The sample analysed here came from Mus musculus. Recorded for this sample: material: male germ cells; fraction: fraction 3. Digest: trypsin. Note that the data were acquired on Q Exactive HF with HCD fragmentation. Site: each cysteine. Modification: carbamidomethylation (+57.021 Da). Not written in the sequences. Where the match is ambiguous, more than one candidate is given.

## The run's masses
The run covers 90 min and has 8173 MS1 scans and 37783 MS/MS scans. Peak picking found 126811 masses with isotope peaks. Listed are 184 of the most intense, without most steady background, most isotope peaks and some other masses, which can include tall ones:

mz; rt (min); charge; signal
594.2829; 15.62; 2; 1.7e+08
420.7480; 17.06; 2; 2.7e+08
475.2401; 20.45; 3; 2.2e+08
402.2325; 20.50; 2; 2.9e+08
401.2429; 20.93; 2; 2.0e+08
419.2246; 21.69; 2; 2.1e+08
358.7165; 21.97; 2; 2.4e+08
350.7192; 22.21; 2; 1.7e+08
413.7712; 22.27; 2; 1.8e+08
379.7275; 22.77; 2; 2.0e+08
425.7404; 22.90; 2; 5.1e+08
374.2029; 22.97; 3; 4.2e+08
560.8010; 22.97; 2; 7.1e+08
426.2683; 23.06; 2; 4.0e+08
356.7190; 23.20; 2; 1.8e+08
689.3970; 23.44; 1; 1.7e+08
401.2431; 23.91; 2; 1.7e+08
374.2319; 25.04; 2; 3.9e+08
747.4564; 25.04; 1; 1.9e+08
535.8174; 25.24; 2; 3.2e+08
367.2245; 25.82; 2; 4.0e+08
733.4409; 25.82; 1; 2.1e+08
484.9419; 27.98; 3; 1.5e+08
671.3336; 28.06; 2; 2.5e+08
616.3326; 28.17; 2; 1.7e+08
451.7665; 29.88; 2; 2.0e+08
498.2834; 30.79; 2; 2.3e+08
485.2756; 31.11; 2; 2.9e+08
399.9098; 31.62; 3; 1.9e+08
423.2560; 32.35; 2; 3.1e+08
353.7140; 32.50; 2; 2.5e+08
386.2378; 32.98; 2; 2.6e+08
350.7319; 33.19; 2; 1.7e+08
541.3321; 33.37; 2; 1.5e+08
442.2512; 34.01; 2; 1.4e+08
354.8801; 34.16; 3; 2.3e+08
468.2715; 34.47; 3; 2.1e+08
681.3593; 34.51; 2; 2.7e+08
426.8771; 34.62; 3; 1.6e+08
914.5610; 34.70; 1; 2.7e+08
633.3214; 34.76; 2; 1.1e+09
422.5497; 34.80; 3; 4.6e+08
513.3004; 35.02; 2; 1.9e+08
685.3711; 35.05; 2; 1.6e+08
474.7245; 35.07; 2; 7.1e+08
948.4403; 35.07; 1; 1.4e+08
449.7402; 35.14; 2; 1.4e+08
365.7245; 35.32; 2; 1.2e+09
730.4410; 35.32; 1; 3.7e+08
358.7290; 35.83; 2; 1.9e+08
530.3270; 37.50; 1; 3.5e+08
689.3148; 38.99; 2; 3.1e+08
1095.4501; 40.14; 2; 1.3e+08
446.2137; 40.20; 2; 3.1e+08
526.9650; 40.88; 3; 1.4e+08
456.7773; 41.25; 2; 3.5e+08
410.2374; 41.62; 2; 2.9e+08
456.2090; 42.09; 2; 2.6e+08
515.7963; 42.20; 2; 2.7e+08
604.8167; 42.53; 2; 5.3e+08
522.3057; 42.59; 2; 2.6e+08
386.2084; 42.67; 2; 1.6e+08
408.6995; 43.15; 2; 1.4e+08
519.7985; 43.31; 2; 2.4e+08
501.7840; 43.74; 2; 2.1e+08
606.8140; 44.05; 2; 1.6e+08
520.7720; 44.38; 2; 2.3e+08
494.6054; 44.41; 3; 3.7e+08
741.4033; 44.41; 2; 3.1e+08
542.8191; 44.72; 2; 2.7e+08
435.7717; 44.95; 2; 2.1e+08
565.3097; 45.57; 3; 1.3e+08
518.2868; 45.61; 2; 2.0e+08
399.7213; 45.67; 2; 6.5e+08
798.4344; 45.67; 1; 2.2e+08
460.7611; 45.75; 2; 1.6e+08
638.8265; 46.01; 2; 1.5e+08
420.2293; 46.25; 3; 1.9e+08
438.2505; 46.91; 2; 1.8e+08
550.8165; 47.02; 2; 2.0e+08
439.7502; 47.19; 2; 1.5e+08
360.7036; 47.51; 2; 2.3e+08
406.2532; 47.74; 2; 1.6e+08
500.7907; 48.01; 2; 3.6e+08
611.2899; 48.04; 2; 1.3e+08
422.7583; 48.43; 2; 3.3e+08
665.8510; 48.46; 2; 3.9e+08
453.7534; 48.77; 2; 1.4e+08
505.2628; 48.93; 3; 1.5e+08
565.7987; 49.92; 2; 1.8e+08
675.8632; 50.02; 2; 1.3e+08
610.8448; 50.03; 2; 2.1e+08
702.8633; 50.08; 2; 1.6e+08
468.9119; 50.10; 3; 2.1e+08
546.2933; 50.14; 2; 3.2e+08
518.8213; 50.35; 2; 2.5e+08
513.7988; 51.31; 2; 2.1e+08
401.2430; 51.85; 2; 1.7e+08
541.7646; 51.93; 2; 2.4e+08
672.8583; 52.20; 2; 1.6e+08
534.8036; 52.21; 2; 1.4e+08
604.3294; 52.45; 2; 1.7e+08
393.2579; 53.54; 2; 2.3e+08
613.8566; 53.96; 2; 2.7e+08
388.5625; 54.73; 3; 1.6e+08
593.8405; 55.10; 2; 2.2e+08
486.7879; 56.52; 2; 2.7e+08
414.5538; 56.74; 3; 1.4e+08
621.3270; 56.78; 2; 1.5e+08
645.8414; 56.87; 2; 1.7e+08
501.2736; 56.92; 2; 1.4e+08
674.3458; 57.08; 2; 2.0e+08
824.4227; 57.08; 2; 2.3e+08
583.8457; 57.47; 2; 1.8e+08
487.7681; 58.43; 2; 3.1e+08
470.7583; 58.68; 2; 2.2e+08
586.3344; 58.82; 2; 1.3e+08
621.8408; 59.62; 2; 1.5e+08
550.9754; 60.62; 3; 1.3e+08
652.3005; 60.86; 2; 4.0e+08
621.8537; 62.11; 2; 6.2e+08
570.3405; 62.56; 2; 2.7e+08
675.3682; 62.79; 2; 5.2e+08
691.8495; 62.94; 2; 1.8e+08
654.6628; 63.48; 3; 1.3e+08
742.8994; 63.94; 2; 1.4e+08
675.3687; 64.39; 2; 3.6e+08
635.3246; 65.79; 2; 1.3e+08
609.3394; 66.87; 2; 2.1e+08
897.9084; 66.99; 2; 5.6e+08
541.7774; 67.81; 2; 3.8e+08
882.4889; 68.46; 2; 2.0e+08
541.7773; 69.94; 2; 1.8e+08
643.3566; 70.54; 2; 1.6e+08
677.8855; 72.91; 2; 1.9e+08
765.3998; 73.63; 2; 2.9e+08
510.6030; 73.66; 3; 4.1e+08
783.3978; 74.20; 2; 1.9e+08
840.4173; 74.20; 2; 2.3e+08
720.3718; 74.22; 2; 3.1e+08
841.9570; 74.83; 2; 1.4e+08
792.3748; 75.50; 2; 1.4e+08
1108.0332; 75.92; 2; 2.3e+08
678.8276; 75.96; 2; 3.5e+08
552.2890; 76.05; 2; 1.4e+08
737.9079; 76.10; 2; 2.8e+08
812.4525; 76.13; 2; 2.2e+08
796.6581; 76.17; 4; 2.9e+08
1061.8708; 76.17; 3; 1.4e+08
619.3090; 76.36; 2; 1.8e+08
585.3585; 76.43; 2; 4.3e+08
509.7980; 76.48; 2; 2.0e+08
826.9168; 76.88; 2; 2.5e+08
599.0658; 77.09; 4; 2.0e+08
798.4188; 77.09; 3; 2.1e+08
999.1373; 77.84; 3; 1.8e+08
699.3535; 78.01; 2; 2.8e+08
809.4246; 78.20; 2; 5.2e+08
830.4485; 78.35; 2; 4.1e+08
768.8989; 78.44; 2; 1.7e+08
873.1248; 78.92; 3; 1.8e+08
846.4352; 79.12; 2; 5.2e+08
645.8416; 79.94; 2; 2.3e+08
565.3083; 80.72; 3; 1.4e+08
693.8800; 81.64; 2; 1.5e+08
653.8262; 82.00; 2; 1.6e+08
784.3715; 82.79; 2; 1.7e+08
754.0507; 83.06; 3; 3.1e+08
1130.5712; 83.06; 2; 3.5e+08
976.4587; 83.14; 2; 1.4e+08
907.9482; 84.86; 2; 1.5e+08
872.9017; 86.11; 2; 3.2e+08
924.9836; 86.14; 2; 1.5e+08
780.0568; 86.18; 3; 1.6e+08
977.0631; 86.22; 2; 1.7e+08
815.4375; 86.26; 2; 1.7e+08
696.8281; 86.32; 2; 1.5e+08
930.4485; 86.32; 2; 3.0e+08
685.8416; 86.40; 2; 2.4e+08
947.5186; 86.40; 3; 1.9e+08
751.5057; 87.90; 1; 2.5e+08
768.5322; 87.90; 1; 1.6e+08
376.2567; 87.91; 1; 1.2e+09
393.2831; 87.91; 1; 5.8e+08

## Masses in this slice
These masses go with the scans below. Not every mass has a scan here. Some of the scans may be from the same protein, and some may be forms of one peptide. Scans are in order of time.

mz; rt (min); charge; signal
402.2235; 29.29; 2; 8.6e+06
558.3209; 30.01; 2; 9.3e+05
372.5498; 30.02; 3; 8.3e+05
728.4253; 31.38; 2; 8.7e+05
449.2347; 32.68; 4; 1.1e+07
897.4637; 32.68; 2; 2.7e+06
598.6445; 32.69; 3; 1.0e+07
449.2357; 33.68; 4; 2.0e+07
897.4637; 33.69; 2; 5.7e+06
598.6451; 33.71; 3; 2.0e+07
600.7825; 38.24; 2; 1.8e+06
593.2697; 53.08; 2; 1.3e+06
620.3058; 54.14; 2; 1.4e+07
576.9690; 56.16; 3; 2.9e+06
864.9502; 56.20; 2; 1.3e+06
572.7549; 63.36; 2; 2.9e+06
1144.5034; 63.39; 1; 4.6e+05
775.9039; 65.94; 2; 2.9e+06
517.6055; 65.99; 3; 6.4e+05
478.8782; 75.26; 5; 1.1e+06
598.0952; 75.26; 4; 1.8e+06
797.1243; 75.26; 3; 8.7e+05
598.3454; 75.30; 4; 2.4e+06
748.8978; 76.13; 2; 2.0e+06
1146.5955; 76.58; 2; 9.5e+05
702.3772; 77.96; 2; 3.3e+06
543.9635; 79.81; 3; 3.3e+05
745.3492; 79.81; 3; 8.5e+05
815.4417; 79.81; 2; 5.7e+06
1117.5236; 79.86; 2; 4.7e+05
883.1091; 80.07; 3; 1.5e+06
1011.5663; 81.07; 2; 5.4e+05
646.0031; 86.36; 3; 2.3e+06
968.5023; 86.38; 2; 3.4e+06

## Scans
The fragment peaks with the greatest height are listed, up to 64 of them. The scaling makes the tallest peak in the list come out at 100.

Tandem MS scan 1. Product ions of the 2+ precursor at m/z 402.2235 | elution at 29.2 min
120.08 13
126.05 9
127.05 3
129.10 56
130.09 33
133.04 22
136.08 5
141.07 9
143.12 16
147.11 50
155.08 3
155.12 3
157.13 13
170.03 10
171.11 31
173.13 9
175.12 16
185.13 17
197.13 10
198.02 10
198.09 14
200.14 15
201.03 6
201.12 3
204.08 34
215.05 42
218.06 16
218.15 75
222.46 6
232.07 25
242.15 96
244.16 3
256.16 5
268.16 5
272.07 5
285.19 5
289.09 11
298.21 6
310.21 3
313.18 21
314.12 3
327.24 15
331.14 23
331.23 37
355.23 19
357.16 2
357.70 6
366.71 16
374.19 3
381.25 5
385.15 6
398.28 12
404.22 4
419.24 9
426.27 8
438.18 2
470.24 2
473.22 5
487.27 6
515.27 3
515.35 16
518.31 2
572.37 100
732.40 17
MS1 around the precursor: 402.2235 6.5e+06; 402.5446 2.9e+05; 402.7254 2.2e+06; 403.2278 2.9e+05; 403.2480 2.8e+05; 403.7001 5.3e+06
Assignments:
- y1-H2O, 129.10
- y1-NH3, 130.09
- imm C(cam), 133.04
- y1, 147.11
- y2-H2O, 200.14
- y2-NH3, 201.12
- a2, 204.08
- y2, 218.15
- b2, 232.07
- GLA internal, 242.15
- ALA internal, 256.16
- b3, 289.09
- LAL internal, 298.21
- CGL internal, 331.14
- y3, 331.23
- GLAL internal, 355.23
- y7 2+, 366.71
- b5, 473.22
- y5, 515.35
- y6, 572.37
- y7, 732.40
Proposed sequence: ACGLALAK - 99%
Protein: Transketolase-like protein 1 (Tktl1, Q99MX0)

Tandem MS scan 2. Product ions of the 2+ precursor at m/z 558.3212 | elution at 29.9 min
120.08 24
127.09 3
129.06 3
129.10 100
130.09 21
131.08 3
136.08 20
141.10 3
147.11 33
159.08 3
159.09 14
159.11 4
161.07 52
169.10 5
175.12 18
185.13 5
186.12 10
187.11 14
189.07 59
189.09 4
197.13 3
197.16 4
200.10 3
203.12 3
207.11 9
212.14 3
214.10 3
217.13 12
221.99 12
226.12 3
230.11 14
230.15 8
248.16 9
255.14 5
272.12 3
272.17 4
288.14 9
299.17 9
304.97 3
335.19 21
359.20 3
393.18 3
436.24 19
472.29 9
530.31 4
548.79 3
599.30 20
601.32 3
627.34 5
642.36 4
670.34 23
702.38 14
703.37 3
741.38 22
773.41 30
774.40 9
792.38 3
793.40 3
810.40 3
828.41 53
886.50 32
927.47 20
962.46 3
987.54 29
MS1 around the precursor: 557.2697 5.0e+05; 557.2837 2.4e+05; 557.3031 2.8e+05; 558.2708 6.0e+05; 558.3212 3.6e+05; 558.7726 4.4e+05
Assignments:
- y1, 175.12
- b2-H2O, 212.14
- b2, 230.15
- y2-NH3, 255.14
- y2, 272.17
- y3, 359.20
- y4, 472.29
- y5, 601.32
- y6, 702.38
- y7, 773.41
- y8, 886.50
- y9, 987.54
Proposed sequence: KTLATELSPR - 99%
Protein: HEAT repeat-containing protein 1 (Heatr1, G3X9B1)

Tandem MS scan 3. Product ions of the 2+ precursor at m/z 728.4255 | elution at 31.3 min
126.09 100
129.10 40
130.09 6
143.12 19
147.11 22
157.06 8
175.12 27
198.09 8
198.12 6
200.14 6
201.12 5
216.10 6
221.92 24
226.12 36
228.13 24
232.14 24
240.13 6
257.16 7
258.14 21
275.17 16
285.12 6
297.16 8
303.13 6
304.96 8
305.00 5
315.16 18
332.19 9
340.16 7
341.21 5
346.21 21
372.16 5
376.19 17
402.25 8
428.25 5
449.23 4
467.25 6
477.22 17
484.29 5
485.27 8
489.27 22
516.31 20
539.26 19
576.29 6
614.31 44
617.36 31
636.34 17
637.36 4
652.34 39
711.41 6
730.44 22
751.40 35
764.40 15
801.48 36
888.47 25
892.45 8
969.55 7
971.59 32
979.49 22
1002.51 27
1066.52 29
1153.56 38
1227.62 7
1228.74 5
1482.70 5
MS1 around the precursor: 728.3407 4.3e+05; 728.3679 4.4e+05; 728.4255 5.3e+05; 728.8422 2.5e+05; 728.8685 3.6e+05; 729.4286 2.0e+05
Assignments:
- y1-H2O, 129.10
- y1-NH3, 130.09
- y1, 147.11
- a3, 198.12
- y2-H2O, 200.14
- y2-NH3, 201.12
- b3, 226.12
- y3-H2O, 257.16
- y3-NH3, 258.14
- y3, 275.17
- y4-NH3, 315.16
- y4, 332.19
- GEKL internal, 428.25
- y10, 971.59
- y12, 1228.74
Proposed sequence: APGEKLGISIRGGAK via the M+2 peak - 70%
Protein: Protein scribble homolog (Scrib, Q80U72), if the peptide is right

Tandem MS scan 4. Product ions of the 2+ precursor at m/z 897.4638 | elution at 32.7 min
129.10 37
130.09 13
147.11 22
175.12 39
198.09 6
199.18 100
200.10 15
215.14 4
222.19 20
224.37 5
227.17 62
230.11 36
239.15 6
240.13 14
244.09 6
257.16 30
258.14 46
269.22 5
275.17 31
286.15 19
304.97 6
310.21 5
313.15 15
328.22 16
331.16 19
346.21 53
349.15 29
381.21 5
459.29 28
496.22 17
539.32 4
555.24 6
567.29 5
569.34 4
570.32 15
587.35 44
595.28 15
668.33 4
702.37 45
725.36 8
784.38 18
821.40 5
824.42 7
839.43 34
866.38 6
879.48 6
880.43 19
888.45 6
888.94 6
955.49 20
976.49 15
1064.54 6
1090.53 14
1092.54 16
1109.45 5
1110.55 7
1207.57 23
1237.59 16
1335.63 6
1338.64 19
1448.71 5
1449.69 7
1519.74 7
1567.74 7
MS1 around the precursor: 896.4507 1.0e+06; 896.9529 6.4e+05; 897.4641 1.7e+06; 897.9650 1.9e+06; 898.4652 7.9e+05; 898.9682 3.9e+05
Assignments:
- y1-H2O, 129.10
- y1-NH3, 130.09
- y1, 147.11
- a2, 199.18
- AQ internal, 200.10
- IT internal, 215.14
- b2, 227.17
- TQ internal, 230.11
- N(+0.98)Q internal, 244.09
- y2-H2O, 257.16
- y2-NH3, 258.14
- y2, 275.17
- b3-H2O, 310.21
- TQT-H2O internal, 313.15
- b3, 328.22
- TQT internal, 331.16
- y3, 346.21
- y4, 459.29
- b5-H2O, 539.32
- y5-NH3, 570.32
- y5, 587.35
- b10-H2O 2+, 595.28
- b11 2+, 668.33
- y6, 702.37
- y13 2+, 784.38
- b14 2+, 824.42
- y7, 839.43
- parent-H2O 2+, 888.45
- parent-NH3 2+, 888.94
- b8, 955.49
- y8, 976.49
- y9, 1090.53
- b9, 1092.54
- b10, 1207.57
- y10, 1237.59
- b11, 1335.63
- y11, 1338.64
- b12, 1448.71
- y12-NH3, 1449.69
- b13, 1519.74
- y13, 1567.74
Proposed sequence: LITQTFNHHN(+0.98)QLAQK - 99%
Protein: Nuclear migration protein nudC (Nudc, O35685)

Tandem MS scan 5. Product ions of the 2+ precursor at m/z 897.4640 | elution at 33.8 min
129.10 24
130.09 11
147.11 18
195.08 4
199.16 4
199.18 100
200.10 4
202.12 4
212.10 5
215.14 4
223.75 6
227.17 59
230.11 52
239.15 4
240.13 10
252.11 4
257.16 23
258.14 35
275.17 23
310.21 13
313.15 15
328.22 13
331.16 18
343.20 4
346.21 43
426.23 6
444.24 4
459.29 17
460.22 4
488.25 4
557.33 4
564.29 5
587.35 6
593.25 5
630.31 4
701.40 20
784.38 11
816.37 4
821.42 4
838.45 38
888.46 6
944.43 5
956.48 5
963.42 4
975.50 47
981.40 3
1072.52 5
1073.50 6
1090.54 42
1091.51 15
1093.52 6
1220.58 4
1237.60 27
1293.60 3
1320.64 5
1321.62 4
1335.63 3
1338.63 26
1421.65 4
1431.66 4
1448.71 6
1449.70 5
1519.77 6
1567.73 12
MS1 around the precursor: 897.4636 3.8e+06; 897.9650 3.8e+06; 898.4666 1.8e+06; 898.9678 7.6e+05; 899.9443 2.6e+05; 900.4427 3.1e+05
The same precursor as scan 4. A modification may sit on another residue here, which would move the fragments between the two sites. The peaks in common include scan 4's y2, y3, y4, y5, y9, y10, y11 and y13 2+.
Assignments:
- y1-H2O, 129.10
- y1-NH3, 130.09
- y1, 147.11
- a2, 199.18
- AQ internal, 200.10
- TQ-CO internal, 202.12
- TQ-H2O internal, 212.10
- IT internal, 215.14
- b2, 227.17
- TQ internal, 230.11
- HN internal, 252.11
- y2-H2O, 257.16
- y2-NH3, 258.14
- y2, 275.17
- b3-H2O, 310.21
- TQT-H2O internal, 313.15
- b3, 328.22
- TQT internal, 331.16
- y3, 346.21
- ITQT internal, 444.24
- y4, 459.29
- y8 2+, 488.25
- b5, 557.33
- y5, 587.35
- y6, 701.40
- y13 2+, 784.38
- y7-NH3, 821.42
- y7, 838.45
- parent-H2O 2+, 888.46
- b8, 956.48
- y8, 975.50
- y9-NH3, 1073.50
- y9, 1090.54
- y10-NH3, 1220.58
- y10, 1237.60
- y11-H2O, 1320.64
- y11-NH3, 1321.62
- b11, 1335.63
- y11, 1338.63
- b12, 1448.71
- y12-NH3, 1449.70
- b13, 1519.77
Proposed sequence: LITQTFN(+0.98)HHNQLAQK - 99%
Protein: Nuclear migration protein nudC (Nudc, O35685)

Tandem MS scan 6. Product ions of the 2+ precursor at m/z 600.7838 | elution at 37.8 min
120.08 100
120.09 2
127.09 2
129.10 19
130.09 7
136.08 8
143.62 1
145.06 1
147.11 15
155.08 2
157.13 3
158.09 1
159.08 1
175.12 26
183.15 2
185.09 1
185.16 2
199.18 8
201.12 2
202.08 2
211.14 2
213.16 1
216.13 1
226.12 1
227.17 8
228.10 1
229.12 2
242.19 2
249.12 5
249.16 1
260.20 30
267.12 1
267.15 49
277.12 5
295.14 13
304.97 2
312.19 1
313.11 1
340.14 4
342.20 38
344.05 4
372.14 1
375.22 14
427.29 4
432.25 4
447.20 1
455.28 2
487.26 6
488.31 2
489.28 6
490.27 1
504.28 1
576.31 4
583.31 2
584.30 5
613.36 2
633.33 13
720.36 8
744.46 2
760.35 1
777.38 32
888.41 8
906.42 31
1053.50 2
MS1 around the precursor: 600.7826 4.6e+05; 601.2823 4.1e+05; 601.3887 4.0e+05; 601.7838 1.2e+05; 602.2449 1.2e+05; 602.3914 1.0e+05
Assignments:
- imm F, 120.08
- GS internal, 145.06
- y1-NH3, 158.09
- y1, 175.12
- SL internal, 201.12
- GSG internal, 202.08
- FE-CO internal, 249.12
- a2, 267.15
- FE internal, 277.12
- b2, 295.14
- y4, 432.25
- y5, 489.28
- y6, 576.31
- y7, 633.33
- y8, 720.36
- y9-NH3, 760.35
- y9, 777.38
- y10-H2O, 888.41
- y10, 906.42
- y11, 1053.50
Proposed sequence: FFEGSGSGGSLR - 99%
Protein: TELO2-interacting protein 2 (Tti2, Q8BGV4)

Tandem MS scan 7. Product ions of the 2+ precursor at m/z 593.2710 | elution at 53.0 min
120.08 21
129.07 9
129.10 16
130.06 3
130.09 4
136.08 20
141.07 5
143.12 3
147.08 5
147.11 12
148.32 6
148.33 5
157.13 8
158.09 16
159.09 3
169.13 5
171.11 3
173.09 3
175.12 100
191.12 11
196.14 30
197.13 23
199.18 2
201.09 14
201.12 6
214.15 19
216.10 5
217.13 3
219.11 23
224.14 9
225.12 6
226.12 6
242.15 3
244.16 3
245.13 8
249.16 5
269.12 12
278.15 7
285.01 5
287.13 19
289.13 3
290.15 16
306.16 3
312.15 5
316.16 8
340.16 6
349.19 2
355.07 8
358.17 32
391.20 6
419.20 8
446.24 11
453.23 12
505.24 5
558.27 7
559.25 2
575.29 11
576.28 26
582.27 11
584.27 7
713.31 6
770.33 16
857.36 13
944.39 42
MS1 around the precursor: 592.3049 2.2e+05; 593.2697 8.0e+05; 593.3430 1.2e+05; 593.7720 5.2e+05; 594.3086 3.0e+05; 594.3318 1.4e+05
Assignments:
- imm F, 120.08
- y1-NH3, 158.09
- y1, 175.12
- LS internal, 201.12
- a2, 214.15
- b2-H2O, 224.14
- b2-NH3, 225.12
- b2, 242.15
- y2-NH3, 289.13
- y2, 306.16
- b3-NH3, 312.15
- y3, 453.23
- y4, 582.27
- parent-H2O 2+, 584.27
- y5, 713.31
- y6, 770.33
- y7, 857.36
- y8, 944.39
Proposed sequence: QLSSGMEFMR - 99%
Protein: DNA mismatch repair protein (Msh3, A0A087WQ16)

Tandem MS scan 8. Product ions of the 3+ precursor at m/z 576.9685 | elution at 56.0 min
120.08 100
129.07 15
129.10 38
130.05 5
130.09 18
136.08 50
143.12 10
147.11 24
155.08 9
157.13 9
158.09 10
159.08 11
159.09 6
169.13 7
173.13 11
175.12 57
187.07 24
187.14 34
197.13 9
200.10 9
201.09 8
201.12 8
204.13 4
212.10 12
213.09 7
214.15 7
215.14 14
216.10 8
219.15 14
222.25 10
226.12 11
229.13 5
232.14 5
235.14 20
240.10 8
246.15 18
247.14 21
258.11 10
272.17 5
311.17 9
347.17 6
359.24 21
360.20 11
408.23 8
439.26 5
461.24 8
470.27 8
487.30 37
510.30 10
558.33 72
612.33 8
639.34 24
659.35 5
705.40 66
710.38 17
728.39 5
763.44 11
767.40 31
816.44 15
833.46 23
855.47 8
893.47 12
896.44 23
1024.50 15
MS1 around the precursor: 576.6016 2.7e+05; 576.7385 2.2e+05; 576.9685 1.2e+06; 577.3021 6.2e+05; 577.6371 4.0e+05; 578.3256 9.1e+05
Assignments:
- imm F, 120.08
- AG internal, 129.07
- y1-NH3, 158.09
- GE-CO internal, 159.08
- y1, 175.12
- GE internal, 187.07
- AQ internal, 200.10
- AE internal, 201.09
- PN internal, 212.10
- y2-NH3, 229.13
- EQ-H2O internal, 240.10
- y2, 246.15
- b5-NH3 2+, 247.14
- EQ internal, 258.11
- b6-H2O 2+, 311.17
- QFA internal, 347.17
- y3, 359.24
- b4, 439.26
- y4-NH3, 470.27
- y4, 487.30
- b5, 510.30
- y5, 558.33
- b6, 639.34
- y6, 705.40
- b7, 710.38
- b8, 767.40
- y7-NH3, 816.44
- y7, 833.46
- b9, 896.44
- b10, 1024.50
Proposed sequence: KPNVAEAGEQFAQLAR - 99%
Protein: 40-kDa huntingtin-associated protein (F8a1, Q00558)

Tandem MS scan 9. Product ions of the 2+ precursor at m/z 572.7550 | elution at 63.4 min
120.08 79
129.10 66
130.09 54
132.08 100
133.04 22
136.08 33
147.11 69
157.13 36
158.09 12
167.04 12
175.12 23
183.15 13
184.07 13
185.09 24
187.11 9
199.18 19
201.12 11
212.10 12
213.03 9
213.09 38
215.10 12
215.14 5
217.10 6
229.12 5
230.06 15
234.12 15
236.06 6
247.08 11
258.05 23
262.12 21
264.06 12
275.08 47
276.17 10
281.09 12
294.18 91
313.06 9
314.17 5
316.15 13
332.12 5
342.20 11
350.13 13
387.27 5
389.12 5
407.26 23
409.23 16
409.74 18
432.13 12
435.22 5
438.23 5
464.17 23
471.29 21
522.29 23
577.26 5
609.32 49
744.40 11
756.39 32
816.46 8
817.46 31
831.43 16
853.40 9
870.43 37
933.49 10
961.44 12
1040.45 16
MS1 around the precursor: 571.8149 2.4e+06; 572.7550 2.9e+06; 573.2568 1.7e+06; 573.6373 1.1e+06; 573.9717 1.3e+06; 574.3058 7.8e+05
Assignments:
- imm F, 120.08
- y1-H2O, 129.10
- y1-NH3, 130.09
- imm C(cam), 133.04
- y1, 147.11
- a2, 247.08
- b2-NH3, 258.05
- b2, 275.08
- y2-H2O, 276.17
- y2, 294.18
- SDI internal, 316.15
- FSD-H2O internal, 332.12
- FSD internal, 350.13
- b3, 389.12
- y3, 407.26
- NFSD internal, 464.17
- y4, 522.29
- y5, 609.32
- y6, 756.39
- y7-NH3, 853.40
- y7, 870.43
Proposed sequence: NCNFSDIFK - 99%
Protein: Transketolase-like protein 1 (Tktl1, Q99MX0)

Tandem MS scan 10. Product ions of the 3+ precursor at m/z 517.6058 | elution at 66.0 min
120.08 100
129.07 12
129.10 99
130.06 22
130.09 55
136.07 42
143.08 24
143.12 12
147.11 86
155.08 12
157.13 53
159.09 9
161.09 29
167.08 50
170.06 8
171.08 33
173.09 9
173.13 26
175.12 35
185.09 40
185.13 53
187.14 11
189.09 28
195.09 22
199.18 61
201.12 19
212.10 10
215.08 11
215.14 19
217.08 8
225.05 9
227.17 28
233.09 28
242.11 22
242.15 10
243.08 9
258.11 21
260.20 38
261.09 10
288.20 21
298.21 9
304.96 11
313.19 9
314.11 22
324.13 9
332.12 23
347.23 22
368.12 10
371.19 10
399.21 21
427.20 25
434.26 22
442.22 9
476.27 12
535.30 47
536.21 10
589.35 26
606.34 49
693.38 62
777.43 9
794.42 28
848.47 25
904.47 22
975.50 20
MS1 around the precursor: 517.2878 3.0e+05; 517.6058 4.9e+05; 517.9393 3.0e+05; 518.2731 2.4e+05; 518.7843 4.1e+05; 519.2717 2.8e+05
Assignments:
- y1-H2O, 129.10
- y1-NH3, 130.09
- y1, 147.11
- a2, 233.09
- LAG internal, 242.15
- b2-H2O, 243.08
- y2, 260.20
- b2, 261.09
- ALL internal, 298.21
- LAGA internal, 313.19
- b3-H2O, 314.11
- b3, 332.12
- y3, 347.23
- b4-H2O, 427.20
- y4, 434.26
- y5, 535.30
- y6, 606.34
- y7, 693.38
- y8, 794.42
- y10-H2O, 904.47
- y11-H2O, 975.50
Proposed sequence: EMALLAGATSATSSIK - 99%
Protein: E3 ubiquitin-protein ligase BRE1B (Rnf40, Q3U319)

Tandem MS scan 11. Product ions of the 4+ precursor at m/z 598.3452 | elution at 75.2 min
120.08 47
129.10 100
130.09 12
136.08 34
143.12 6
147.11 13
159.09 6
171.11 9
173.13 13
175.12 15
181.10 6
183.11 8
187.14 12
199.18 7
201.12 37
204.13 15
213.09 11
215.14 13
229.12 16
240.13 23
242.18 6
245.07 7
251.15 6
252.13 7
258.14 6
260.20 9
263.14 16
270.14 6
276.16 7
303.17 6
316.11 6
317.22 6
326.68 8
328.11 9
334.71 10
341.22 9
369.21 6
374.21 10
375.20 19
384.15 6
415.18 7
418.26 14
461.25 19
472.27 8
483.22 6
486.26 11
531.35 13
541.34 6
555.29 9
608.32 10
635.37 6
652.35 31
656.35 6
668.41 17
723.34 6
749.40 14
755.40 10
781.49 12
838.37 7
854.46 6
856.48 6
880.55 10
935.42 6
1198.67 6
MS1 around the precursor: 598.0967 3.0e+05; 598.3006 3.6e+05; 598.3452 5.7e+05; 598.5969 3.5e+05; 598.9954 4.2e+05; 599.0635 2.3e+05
Assignments:
- y1-H2O, 129.10
- y1-NH3, 130.09
- y1, 147.11
- a2, 201.12
- y2, 204.13
- b2, 229.12
- PTA-H2O internal, 252.13
- PTA internal, 270.14
- DEA internal, 316.11
- y3, 317.22
- y6 2+, 334.71
- PTAV internal, 369.21
- DEAV internal, 415.18
- y4, 418.26
- b4, 486.26
- y5, 531.35
- y18 3+, 635.37
- y6, 668.41
- b14 2+, 755.40
- y7, 781.49
- b8, 854.46
- y8, 880.55
Proposed sequence: VEKEPTAVLKDEAVVLHLTLGK via the M+1 peak - 99%
Protein: HEAT repeat-containing protein 1 (Heatr1, G3X9B1)

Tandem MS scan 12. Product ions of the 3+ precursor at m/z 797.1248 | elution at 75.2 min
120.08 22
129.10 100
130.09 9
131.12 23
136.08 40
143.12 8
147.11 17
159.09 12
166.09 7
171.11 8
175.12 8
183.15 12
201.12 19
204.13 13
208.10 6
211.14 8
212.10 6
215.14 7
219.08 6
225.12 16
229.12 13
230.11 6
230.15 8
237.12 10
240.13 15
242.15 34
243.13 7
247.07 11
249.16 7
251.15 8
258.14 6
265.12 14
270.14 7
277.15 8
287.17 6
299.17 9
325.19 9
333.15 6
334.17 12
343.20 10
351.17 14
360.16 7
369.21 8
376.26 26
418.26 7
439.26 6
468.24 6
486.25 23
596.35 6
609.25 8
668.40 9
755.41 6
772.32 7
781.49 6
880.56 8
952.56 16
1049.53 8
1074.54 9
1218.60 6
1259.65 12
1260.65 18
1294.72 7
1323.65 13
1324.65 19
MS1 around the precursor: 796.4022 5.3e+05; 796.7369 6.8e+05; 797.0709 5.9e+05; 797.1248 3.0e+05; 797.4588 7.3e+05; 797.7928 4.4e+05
Assignments:
- y1-H2O, 129.10
- y1-NH3, 130.09
- y1, 147.11
- a2, 201.12
- y2, 204.13
- b2, 229.12
- PTA internal, 270.14
- PTAV internal, 369.21
- y4, 418.26
- b4-H2O, 468.24
- b4, 486.25
- y6, 668.40
- b14 2+, 755.41
- y7, 781.49
- y8, 880.56
- y18 2+, 952.56
Proposed sequence: VEKEPTAVLKDEAVVLHLTLGK - 90%
Protein: HEAT repeat-containing protein 1 (Heatr1, G3X9B1)
Likely interfering peptide: IQTYLESTKPIIDLYEEM(+15.99)GK, charge 3, m/z 796.40; its peaks: b2 242.15, b3 343.20, y3 351.17, y5 609.25, y6 772.32, y11 1323.65

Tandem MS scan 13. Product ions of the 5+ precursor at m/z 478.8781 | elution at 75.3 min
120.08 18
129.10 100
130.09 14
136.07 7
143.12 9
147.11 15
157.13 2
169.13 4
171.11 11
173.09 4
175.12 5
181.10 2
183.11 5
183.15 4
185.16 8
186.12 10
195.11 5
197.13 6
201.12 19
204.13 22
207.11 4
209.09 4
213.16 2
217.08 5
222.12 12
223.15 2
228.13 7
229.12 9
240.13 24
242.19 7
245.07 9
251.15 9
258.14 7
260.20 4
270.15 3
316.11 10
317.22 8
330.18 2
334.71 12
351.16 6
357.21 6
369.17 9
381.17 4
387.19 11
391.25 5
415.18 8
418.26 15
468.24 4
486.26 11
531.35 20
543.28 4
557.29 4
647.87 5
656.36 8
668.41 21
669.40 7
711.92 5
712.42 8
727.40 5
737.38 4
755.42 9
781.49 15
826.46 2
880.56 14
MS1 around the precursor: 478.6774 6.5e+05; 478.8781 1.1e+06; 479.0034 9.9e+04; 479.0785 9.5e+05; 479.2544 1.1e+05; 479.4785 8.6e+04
Assignments:
- y1-H2O, 129.10
- y1-NH3, 130.09
- y1, 147.11
- y2-H2O, 186.12
- a2, 201.12
- y2, 204.13
- b2, 229.12
- DEA internal, 316.11
- y3, 317.22
- y6 2+, 334.71
- b3, 357.21
- EKE internal, 387.19
- y7 2+, 391.25
- DEAV internal, 415.18
- y4, 418.26
- b4-H2O, 468.24
- b4, 486.26
- y5, 531.35
- y12 2+, 647.87
- y6, 668.41
- y13 2+, 711.92
- y13 2+ isotope, 712.42
- b7-H2O, 737.38
- y7, 781.49
- y8, 880.56
Proposed sequence: VEKEPTAVLKDEAVVLHLTLGK via the M+1 peak - 99%
Protein: HEAT repeat-containing protein 1 (Heatr1, G3X9B1)

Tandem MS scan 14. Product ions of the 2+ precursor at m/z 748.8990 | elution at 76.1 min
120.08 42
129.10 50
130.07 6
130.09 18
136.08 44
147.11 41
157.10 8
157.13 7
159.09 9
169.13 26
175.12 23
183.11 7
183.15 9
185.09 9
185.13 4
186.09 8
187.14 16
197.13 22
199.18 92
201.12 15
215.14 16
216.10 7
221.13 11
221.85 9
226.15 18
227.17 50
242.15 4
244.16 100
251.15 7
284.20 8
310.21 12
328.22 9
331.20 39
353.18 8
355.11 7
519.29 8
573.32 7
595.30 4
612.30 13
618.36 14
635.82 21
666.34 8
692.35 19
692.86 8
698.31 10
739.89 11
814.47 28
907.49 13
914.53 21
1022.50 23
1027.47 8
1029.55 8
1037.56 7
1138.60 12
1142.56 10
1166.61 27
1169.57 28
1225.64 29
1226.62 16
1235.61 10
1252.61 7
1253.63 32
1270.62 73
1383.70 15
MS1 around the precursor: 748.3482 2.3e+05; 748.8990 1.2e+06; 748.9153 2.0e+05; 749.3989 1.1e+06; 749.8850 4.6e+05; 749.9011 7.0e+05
Assignments:
- imm F, 120.08
- y1-H2O, 129.10
- y1-NH3, 130.09
- y1, 147.11
- SP-CO internal, 157.10
- LA-CO internal, 157.13
- SP internal, 185.09
- LA internal, 185.13
- LT-CO internal, 187.14
- LT-H2O internal, 197.13
- a2, 199.18
- LT internal, 215.14
- y2-H2O, 226.15
- b2, 227.17
- QL internal, 242.15
- y2, 244.16
- b3-H2O, 310.21
- b3, 328.22
- y3, 331.20
- y5, 573.32
- b5, 612.30
- y11 2+, 635.82
- y12 2+, 692.35
- parent-H2O 2+, 739.89
- y9, 1022.50
- b9, 1037.56
- a10, 1138.60
- b10, 1166.61
- y10, 1169.57
- a11, 1225.64
- b11-H2O, 1235.61
- y11-H2O, 1252.61
- b11, 1253.63
- y11, 1270.62
- y12, 1383.70
Proposed sequence: ILTFDQLALESPK and a sodium ion in place of a proton (+21.982 Da), position not fixed by the fragments - 90%
Protein: Large ribosomal subunit protein eL18 (Rpl18, P35980)

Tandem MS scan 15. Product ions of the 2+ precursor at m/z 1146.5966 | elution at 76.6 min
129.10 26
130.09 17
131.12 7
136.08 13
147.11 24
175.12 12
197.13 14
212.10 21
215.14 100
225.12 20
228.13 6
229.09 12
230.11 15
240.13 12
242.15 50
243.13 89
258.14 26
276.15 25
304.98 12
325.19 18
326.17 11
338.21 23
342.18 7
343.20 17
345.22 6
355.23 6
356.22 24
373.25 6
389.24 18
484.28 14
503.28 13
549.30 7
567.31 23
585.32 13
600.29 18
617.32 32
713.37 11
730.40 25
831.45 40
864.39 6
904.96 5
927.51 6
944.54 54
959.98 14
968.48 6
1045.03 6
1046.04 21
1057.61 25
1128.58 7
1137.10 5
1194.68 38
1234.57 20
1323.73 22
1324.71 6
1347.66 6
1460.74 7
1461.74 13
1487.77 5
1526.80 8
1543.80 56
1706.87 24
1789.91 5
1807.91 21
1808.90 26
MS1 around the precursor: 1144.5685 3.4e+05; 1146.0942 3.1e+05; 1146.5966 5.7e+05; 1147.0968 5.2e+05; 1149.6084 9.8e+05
Assignments:
- y1-H2O, 129.10
- y1-NH3, 130.09
- imm Y, 136.08
- y1, 147.11
- QT-H2O internal, 212.10
- a2, 215.14
- b2-H2O, 225.12
- LN internal, 228.13
- NN internal, 229.09
- QT internal, 230.11
- LQ internal, 242.15
- b2, 243.13
- y2-H2O, 258.14
- y2, 276.15
- LQT-H2O internal, 325.19
- b3-H2O, 338.21
- LNN internal, 342.18
- LQT internal, 343.20
- ILQ internal, 355.23
- b3, 356.22
- y3, 389.24
- b4, 484.28
- y4, 503.28
- b5-H2O, 567.31
- b5, 585.32
- y5-NH3, 600.29
- y5, 617.32
- y6-NH3, 713.37
- y6, 730.40
- y7, 831.45
- y8-NH3, 927.51
- y8, 944.54
- y16-NH3 2+, 959.98
- b8, 968.48
- y9, 1057.61
- parent-H2O 2+, 1137.10
- y10, 1194.68
- b10, 1234.57
- y11, 1323.73
- b11, 1347.66
- b12, 1460.74
- b12 isotope, 1461.74
- y13-NH3, 1526.80
- y13, 1543.80
- y14, 1706.87
- y15-H2O, 1789.91
- y15, 1807.91
Proposed sequence: EILQTYGYEHILTLNNLEK via the M+1 peak - 99%
Protein: Vacuolar protein sorting-associated protein 33A (Vps33a, Q9D2N9)

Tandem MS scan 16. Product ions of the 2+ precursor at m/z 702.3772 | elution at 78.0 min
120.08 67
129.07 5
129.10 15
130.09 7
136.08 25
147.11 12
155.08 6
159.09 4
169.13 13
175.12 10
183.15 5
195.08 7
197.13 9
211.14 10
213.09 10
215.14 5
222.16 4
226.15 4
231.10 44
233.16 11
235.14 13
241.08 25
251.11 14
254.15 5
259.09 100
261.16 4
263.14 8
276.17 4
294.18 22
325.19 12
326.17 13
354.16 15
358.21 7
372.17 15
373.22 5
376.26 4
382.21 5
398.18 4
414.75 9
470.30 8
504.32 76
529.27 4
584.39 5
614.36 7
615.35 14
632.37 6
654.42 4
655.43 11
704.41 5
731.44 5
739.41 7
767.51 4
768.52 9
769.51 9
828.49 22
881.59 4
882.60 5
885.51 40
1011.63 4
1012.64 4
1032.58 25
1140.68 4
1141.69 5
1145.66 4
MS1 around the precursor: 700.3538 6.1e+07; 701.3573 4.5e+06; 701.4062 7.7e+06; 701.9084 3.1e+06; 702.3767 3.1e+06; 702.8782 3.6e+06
Assignments:
- imm F, 120.08
- y1-H2O, 129.10
- y1-NH3, 130.09
- y1, 147.11
- GP internal, 155.08
- PV-CO internal, 169.13
- PL-CO internal, 183.15
- PV internal, 197.13
- PL internal, 211.14
- a2, 231.10
- IF-CO internal, 233.16
- b2-H2O, 241.08
- GPV internal, 254.15
- b2, 259.09
- IF internal, 261.16
- y2-H2O, 276.17
- y2, 294.18
- PVQ internal, 325.19
- b3-H2O, 354.16
- PLF internal, 358.21
- b3, 372.17
- GPVQ internal, 382.21
- y7 2+, 414.75
- y4, 504.32
- y5-NH3, 615.35
- y5, 632.37
- y6, 731.44
- y7, 828.49
- y8, 885.51
- y9, 1032.58
- y10, 1145.66
Proposed sequence: EEIFGPVQPLFK - 99%
Protein: Aldehyde dehydrogenase X, mitochondrial (Aldh1b1, Q9CZS1)

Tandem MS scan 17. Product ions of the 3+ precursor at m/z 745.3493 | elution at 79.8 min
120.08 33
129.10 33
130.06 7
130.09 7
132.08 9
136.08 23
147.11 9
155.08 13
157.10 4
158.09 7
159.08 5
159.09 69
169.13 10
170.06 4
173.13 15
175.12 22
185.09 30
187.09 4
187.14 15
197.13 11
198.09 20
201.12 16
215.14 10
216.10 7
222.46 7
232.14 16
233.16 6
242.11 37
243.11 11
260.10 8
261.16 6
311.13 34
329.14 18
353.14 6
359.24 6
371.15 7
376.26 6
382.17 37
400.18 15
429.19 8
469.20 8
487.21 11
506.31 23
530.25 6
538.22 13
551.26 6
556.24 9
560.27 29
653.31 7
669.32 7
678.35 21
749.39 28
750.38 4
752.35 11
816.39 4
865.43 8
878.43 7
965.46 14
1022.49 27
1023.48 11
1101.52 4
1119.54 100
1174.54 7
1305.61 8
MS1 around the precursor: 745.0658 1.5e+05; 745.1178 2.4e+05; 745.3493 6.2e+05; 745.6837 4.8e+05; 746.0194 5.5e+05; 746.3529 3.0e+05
Assignments:
- imm F, 120.08
- PG internal, 155.08
- a2, 157.10
- y1-NH3, 158.09
- SA internal, 159.08
- imm W, 159.09
- SL-CO internal, 173.13
- y1, 175.12
- b2, 185.09
- AGS-H2O internal, 198.09
- SL internal, 201.12
- AGS internal, 216.10
- FL-CO internal, 233.16
- b3, 242.11
- GGGA internal, 243.11
- FL internal, 261.16
- b4-H2O, 311.13
- b4, 329.14
- y3, 359.24
- PGSE internal, 371.15
- b5-H2O, 382.17
- b5, 400.18
- b6-H2O, 469.20
- b6, 487.21
- y4, 506.31
- y11-H2O 2+, 551.26
- b7-H2O, 556.24
- y11 2+, 560.27
- y12 2+, 653.31
- b8-H2O, 669.32
- y6, 678.35
- y7, 749.39
- y8, 878.43
- y9, 965.46
- y10, 1022.49
- y11-H2O, 1101.52
- y11, 1119.54
- y12, 1305.61
Proposed sequence: (+42.01)-AAGSASSLGGGAWPGSEAGDFLAR - 99%
Protein: 40-kDa huntingtin-associated protein (F8a1, Q00558)

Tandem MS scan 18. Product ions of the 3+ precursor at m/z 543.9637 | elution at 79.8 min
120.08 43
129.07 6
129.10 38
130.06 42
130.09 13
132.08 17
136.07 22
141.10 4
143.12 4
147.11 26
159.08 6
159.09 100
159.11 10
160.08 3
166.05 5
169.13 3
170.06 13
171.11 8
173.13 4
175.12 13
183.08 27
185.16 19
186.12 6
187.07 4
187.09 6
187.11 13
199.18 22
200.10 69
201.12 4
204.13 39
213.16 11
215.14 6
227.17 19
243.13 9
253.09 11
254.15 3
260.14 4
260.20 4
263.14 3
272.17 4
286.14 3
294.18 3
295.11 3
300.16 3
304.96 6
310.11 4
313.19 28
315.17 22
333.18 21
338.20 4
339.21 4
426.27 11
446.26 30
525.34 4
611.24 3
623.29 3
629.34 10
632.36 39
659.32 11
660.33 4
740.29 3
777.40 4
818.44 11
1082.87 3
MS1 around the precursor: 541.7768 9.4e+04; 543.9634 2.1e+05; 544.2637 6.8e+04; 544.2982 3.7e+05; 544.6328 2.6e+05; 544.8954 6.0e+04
Assignments:
- y1-H2O, 129.10
- y1-NH3, 130.09
- VA-CO internal, 143.12
- y1, 147.11
- AD-CO internal, 159.08
- imm W, 159.09
- VA internal, 171.11
- b2-NH3, 183.08
- LV-CO internal, 185.16
- y2-H2O, 186.12
- AD internal, 187.07
- y2-NH3, 187.11
- IL-CO internal, 199.18
- b2, 200.10
- y2, 204.13
- LV internal, 213.16
- LE-CO internal, 215.14
- IL internal, 227.17
- LE internal, 243.13
- VAD internal, 286.14
- b3, 313.19
- y3-H2O, 315.17
- y3, 333.18
- b4, 426.27
- y4, 446.26
- b5, 525.34
- y6, 632.36
- y7, 818.44
Proposed sequence: AQILVADTWSVLEGK - 99%
Protein: Queuosine 5'-phosphate N-glycosylase/hydrolase (QNG1, G3X8U3)

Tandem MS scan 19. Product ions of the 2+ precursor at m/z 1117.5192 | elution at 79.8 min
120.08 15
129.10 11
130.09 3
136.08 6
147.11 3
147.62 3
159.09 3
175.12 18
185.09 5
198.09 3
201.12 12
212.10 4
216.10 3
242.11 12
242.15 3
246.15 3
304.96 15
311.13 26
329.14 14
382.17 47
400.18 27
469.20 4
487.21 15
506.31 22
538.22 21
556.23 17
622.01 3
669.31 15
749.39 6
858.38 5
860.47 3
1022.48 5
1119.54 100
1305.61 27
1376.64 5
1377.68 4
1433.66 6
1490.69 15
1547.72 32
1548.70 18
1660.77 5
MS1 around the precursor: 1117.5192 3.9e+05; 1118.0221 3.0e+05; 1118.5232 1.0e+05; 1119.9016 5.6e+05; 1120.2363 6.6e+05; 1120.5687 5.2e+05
Same neutral mass as scan 17, at another charge and at about the same time. The peaks in common include that scan's b5, b6, y1, y4, y7, y10, y11 and y12.
Assignments:
- imm F, 120.08
- imm W, 159.09
- y1, 175.12
- b2, 185.09
- AGS-H2O internal, 198.09
- SL internal, 201.12
- AGS internal, 216.10
- b3, 242.11
- y2, 246.15
- b4-H2O, 311.13
- b4, 329.14
- b5-H2O, 382.17
- b5, 400.18
- b6-H2O, 469.20
- b6, 487.21
- y4, 506.31
- b7-H2O, 556.23
- b8-H2O, 669.31
- y7, 749.39
- b11, 858.38
- y10, 1022.48
- y11, 1119.54
- y12, 1305.61
- y13, 1376.64
- y14, 1433.66
- y15, 1490.69
- y16, 1547.72
- y17, 1660.77
Proposed sequence: (+42.01)-AAGSASSLGGGAWPGSEAGDFLAR - 99%
Protein: 40-kDa huntingtin-associated protein (F8a1, Q00558)

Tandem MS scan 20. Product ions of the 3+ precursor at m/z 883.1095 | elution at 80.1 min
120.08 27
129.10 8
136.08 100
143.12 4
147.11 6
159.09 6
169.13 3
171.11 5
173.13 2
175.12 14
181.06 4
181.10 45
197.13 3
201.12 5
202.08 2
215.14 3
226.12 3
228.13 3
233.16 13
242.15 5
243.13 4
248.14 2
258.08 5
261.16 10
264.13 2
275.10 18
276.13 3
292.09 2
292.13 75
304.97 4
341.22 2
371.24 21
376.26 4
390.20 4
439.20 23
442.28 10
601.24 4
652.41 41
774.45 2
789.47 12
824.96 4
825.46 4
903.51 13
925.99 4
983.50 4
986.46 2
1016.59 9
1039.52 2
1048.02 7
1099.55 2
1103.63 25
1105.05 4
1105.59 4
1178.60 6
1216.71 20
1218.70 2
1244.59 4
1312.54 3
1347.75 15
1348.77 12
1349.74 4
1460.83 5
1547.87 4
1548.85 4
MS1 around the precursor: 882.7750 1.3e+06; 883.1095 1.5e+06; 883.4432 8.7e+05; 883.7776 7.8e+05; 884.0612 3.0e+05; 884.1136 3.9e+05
Assignments:
- imm F, 120.08
- imm Y, 136.08
- PV-CO internal, 169.13
- SL-CO internal, 173.13
- y1, 175.12
- PV internal, 197.13
- SL internal, 201.12
- LE-CO internal, 215.14
- LN internal, 228.13
- FL-CO internal, 233.16
- LE internal, 243.13
- QF-CO internal, 248.14
- FL internal, 261.16
- a2, 264.13
- b2-NH3, 275.10
- QF internal, 276.13
- b2, 292.13
- y3, 371.24
- FLE internal, 390.20
- b3, 439.20
- y4, 442.28
- y6, 652.41
- y14 2+, 774.45
- y7, 789.47
- y15 2+, 824.96
- y15 2+ isotope, 825.46
- y8, 903.51
- y17 2+, 925.99
- y18 2+, 983.50
- y9, 1016.59
- y19-NH3 2+, 1039.52
- y19 2+, 1048.02
- y10, 1103.63
- y11, 1216.71
- y12, 1347.75
- y13, 1460.83
- y14, 1547.87
Proposed sequence: YQFLEDSDTSLMLSLNHPLAPVR via the M+1 peak - 99%
Protein: HEAT repeat-containing protein 1 (Heatr1, G3X9B1)

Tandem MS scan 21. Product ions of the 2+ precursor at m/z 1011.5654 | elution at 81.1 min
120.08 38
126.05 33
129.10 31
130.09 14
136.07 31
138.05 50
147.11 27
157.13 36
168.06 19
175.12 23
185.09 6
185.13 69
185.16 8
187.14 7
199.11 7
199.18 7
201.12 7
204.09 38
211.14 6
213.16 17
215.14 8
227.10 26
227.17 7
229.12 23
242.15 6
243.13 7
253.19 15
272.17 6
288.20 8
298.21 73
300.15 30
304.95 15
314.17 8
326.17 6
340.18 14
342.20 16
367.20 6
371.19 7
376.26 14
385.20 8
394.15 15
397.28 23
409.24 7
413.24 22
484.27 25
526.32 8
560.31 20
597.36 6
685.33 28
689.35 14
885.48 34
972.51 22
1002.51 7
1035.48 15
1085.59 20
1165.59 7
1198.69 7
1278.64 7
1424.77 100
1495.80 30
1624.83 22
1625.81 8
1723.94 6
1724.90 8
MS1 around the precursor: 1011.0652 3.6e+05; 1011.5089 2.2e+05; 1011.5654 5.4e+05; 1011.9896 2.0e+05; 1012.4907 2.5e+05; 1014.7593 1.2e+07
Assignments:
- y1-H2O, 129.10
- y1-NH3, 130.09
- imm Y, 136.07
- y1, 147.11
- a2, 157.13
- SP internal, 185.09
- b2, 185.13
- IV-CO internal, 185.16
- PE-CO internal, 199.11
- LI-CO internal, 199.18
- LS internal, 201.12
- IV internal, 213.16
- EL-CO internal, 215.14
- PE internal, 227.10
- LI internal, 227.17
- VE internal, 229.12
- EL internal, 243.13
- b3, 298.21
- VEA internal, 300.15
- PVE internal, 326.17
- PEL internal, 340.18
- IVE internal, 342.20
- b4, 397.28
- IVEA internal, 413.24
- b5, 526.32
- y4, 560.31
- b6, 597.36
- y5, 689.35
- y7, 885.48
- y8, 972.51
- y9, 1085.59
- y10, 1198.69
- y12, 1424.77
- y13, 1495.80
- y14, 1624.83
- y15, 1723.94
Proposed sequence: ALIVEAPELLSPVEHYLK via the M+1 peak - 99%
Protein: DNA mismatch repair protein (Msh3, A0A087WQ16)

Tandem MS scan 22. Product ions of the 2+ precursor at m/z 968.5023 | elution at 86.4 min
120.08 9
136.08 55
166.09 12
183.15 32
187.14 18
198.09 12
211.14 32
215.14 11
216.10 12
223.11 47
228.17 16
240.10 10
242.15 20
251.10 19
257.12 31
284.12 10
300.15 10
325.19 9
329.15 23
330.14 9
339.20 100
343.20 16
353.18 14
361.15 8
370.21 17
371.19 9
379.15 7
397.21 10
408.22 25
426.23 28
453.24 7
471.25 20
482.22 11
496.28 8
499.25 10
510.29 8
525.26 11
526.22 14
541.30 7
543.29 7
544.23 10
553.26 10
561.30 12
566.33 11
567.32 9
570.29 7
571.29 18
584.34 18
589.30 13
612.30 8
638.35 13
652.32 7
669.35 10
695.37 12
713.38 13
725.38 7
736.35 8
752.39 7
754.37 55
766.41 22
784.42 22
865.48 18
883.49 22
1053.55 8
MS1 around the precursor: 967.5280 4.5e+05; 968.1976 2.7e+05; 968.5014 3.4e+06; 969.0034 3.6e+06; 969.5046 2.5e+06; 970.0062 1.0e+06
Assignments:
- imm F, 120.08
- imm Y, 136.08
- y1, 166.09
- a2, 187.14
- b2, 215.14
- GEP internal, 284.12
- EAV internal, 300.15
- b3-H2O, 325.19
- y2, 329.15
- PLQ internal, 339.20
- b3, 343.20
- QLE-H2O internal, 353.18
- IQQ internal, 370.21
- QLE internal, 371.19
- LGEP internal, 397.21
- PLQS internal, 426.23
- b4-H2O, 453.24
- b4, 471.25
- QQLE internal, 499.25
- y4-H2O, 526.22
- y4, 544.23
- b5-H2O, 566.33
- b5-NH3, 567.32
- b5, 584.34
- PLQSY internal, 589.30
- b6-H2O, 695.37
- b6, 713.38
- y6, 754.37
- b7-H2O, 766.41
- b7, 784.42
- b8-H2O, 865.48
- b8, 883.49
Proposed sequence: TIQQLEAVLGEPLQSYF - 99%
Protein: HEAT repeat-containing protein 1 (Heatr1, G3X9B1)

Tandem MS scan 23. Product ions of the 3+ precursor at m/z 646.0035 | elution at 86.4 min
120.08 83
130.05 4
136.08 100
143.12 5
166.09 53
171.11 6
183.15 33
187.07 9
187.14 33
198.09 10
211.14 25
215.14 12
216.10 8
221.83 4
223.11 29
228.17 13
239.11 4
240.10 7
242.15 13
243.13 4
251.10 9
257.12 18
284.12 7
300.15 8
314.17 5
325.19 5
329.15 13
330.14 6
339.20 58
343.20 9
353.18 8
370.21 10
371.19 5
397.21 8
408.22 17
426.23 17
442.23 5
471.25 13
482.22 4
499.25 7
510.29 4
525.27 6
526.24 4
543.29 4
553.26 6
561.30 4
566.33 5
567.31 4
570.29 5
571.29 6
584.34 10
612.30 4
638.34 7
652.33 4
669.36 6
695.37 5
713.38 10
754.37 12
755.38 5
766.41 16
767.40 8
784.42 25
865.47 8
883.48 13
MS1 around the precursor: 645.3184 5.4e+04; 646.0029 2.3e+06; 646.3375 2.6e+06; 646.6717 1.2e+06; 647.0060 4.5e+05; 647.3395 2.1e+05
The same neutral mass as scan 22, at another charge and at about the same time. Shared peaks include that scan's b4, b5, b6, b7, b8, y1, y2 and y6.
Assignments:
- imm F, 120.08
- imm Y, 136.08
- AV-CO internal, 143.12
- y1, 166.09
- AV internal, 171.11
- PL-CO internal, 183.15
- GE internal, 187.07
- a2, 187.14
- QS-H2O internal, 198.09
- PL internal, 211.14
- b2, 215.14
- QS internal, 216.10
- SY-CO internal, 223.11
- IQ internal, 242.15
- LE internal, 243.13
- SY internal, 251.10
- QQ internal, 257.12
- GEP internal, 284.12
- EAV internal, 300.15
- LEA internal, 314.17
- b3-H2O, 325.19
- y2, 329.15
- PLQ internal, 339.20
- b3, 343.20
- QLE-H2O internal, 353.18
- IQQ internal, 370.21
- QLE internal, 371.19
- LGEP internal, 397.21
- PLQS internal, 426.23
- b4, 471.25
- QQLE internal, 499.25
- b5-H2O, 566.33
- b5-NH3, 567.31
- b5, 584.34
- b6-H2O, 695.37
- b6, 713.38
- y6, 754.37
- b7-H2O, 766.41
- b7, 784.42
- b8-H2O, 865.47
- b8, 883.48
Proposed sequence: TIQQLEAVLGEPLQSYF - 99%
Protein: HEAT repeat-containing protein 1 (Heatr1, G3X9B1)

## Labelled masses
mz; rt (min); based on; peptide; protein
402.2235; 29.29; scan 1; ACGLALAK; Tktl1
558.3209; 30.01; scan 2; KTLATELSPR; Heatr1
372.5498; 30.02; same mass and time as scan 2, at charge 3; KTLATELSPR; Heatr1
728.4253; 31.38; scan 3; APGEKLGISIRGGAK via the M+2 peak (uncertain); Scrib, if the peptide is right
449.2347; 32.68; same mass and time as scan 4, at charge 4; LITQTFNHHN(+0.98)QLAQK; Nudc
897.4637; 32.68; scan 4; LITQTFNHHN(+0.98)QLAQK; Nudc
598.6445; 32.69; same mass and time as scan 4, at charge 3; LITQTFNHHN(+0.98)QLAQK; Nudc
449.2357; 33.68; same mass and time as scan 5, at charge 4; LITQTFN(+0.98)HHNQLAQK; Nudc
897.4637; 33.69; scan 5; LITQTFN(+0.98)HHNQLAQK; Nudc
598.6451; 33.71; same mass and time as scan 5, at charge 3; LITQTFN(+0.98)HHNQLAQK; Nudc
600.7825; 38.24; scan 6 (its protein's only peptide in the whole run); FFEGSGSGGSLR; Tti2 (rests on one peptide)
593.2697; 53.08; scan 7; QLSSGMEFMR; Msh3
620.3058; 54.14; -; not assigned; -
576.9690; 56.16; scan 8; KPNVAEAGEQFAQLAR; F8a1
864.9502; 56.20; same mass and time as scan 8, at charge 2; KPNVAEAGEQFAQLAR; F8a1
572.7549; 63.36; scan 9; NCNFSDIFK; Tktl1
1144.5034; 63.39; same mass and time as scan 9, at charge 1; NCNFSDIFK; Tktl1
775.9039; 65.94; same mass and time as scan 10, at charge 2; EMALLAGATSATSSIK; Rnf40
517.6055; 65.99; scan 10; EMALLAGATSATSSIK; Rnf40
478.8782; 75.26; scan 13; VEKEPTAVLKDEAVVLHLTLGK via the M+1 peak; Heatr1
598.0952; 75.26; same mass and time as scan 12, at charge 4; VEKEPTAVLKDEAVVLHLTLGK; Heatr1
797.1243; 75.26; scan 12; VEKEPTAVLKDEAVVLHLTLGK; Heatr1
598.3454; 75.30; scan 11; VEKEPTAVLKDEAVVLHLTLGK via the M+1 peak; Heatr1
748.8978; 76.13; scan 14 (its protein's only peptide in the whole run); ILTFDQLALESPK, carrying a sodium ion in place of a proton (+21.982 Da) at an undetermined site; Rpl18 (rests on one peptide)
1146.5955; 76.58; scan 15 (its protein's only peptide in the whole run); EILQTYGYEHILTLNNLEK via the M+1 peak; Vps33a (rests on one peptide)
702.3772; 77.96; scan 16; EEIFGPVQPLFK; Aldh1b1
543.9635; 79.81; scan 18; AQILVADTWSVLEGK; QNG1
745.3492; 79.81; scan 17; (+42.01)-AAGSASSLGGGAWPGSEAGDFLAR; F8a1
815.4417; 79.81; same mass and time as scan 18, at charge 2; AQILVADTWSVLEGK; QNG1
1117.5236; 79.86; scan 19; (+42.01)-AAGSASSLGGGAWPGSEAGDFLAR; F8a1
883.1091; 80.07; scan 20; YQFLEDSDTSLMLSLNHPLAPVR via the M+1 peak; Heatr1
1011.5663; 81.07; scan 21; ALIVEAPELLSPVEHYLK via the M+1 peak; Msh3
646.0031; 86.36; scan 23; TIQQLEAVLGEPLQSYF; Heatr1
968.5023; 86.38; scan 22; TIQQLEAVLGEPLQSYF; Heatr1

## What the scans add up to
- Scans 1 and 9: 2 peptides of Transketolase-like protein 1 (Tktl1, Q99MX0). These scans cover residues 293-300 and 317-325 of its 595 residues.
- Scans 2, 11, 12, 13, 20, 22 and 23: 4 peptides of HEAT repeat-containing protein 1 (Heatr1, G3X9B1). These scans cover residues 473-495, 1045-1066, 1810-1819 and 2127-2143 of its 2143 residues.
- Scans 7 and 21: 2 peptides of DNA mismatch repair protein (Msh3, A0A087WQ16). These scans cover residues 485-494 and 628-645 of its 1095 residues.
- Scans 8, 17 and 19: 2 peptides of 40-kDa huntingtin-associated protein (F8a1, Q00558). These scans cover residues 2-25 and 40-55 of its 381 residues.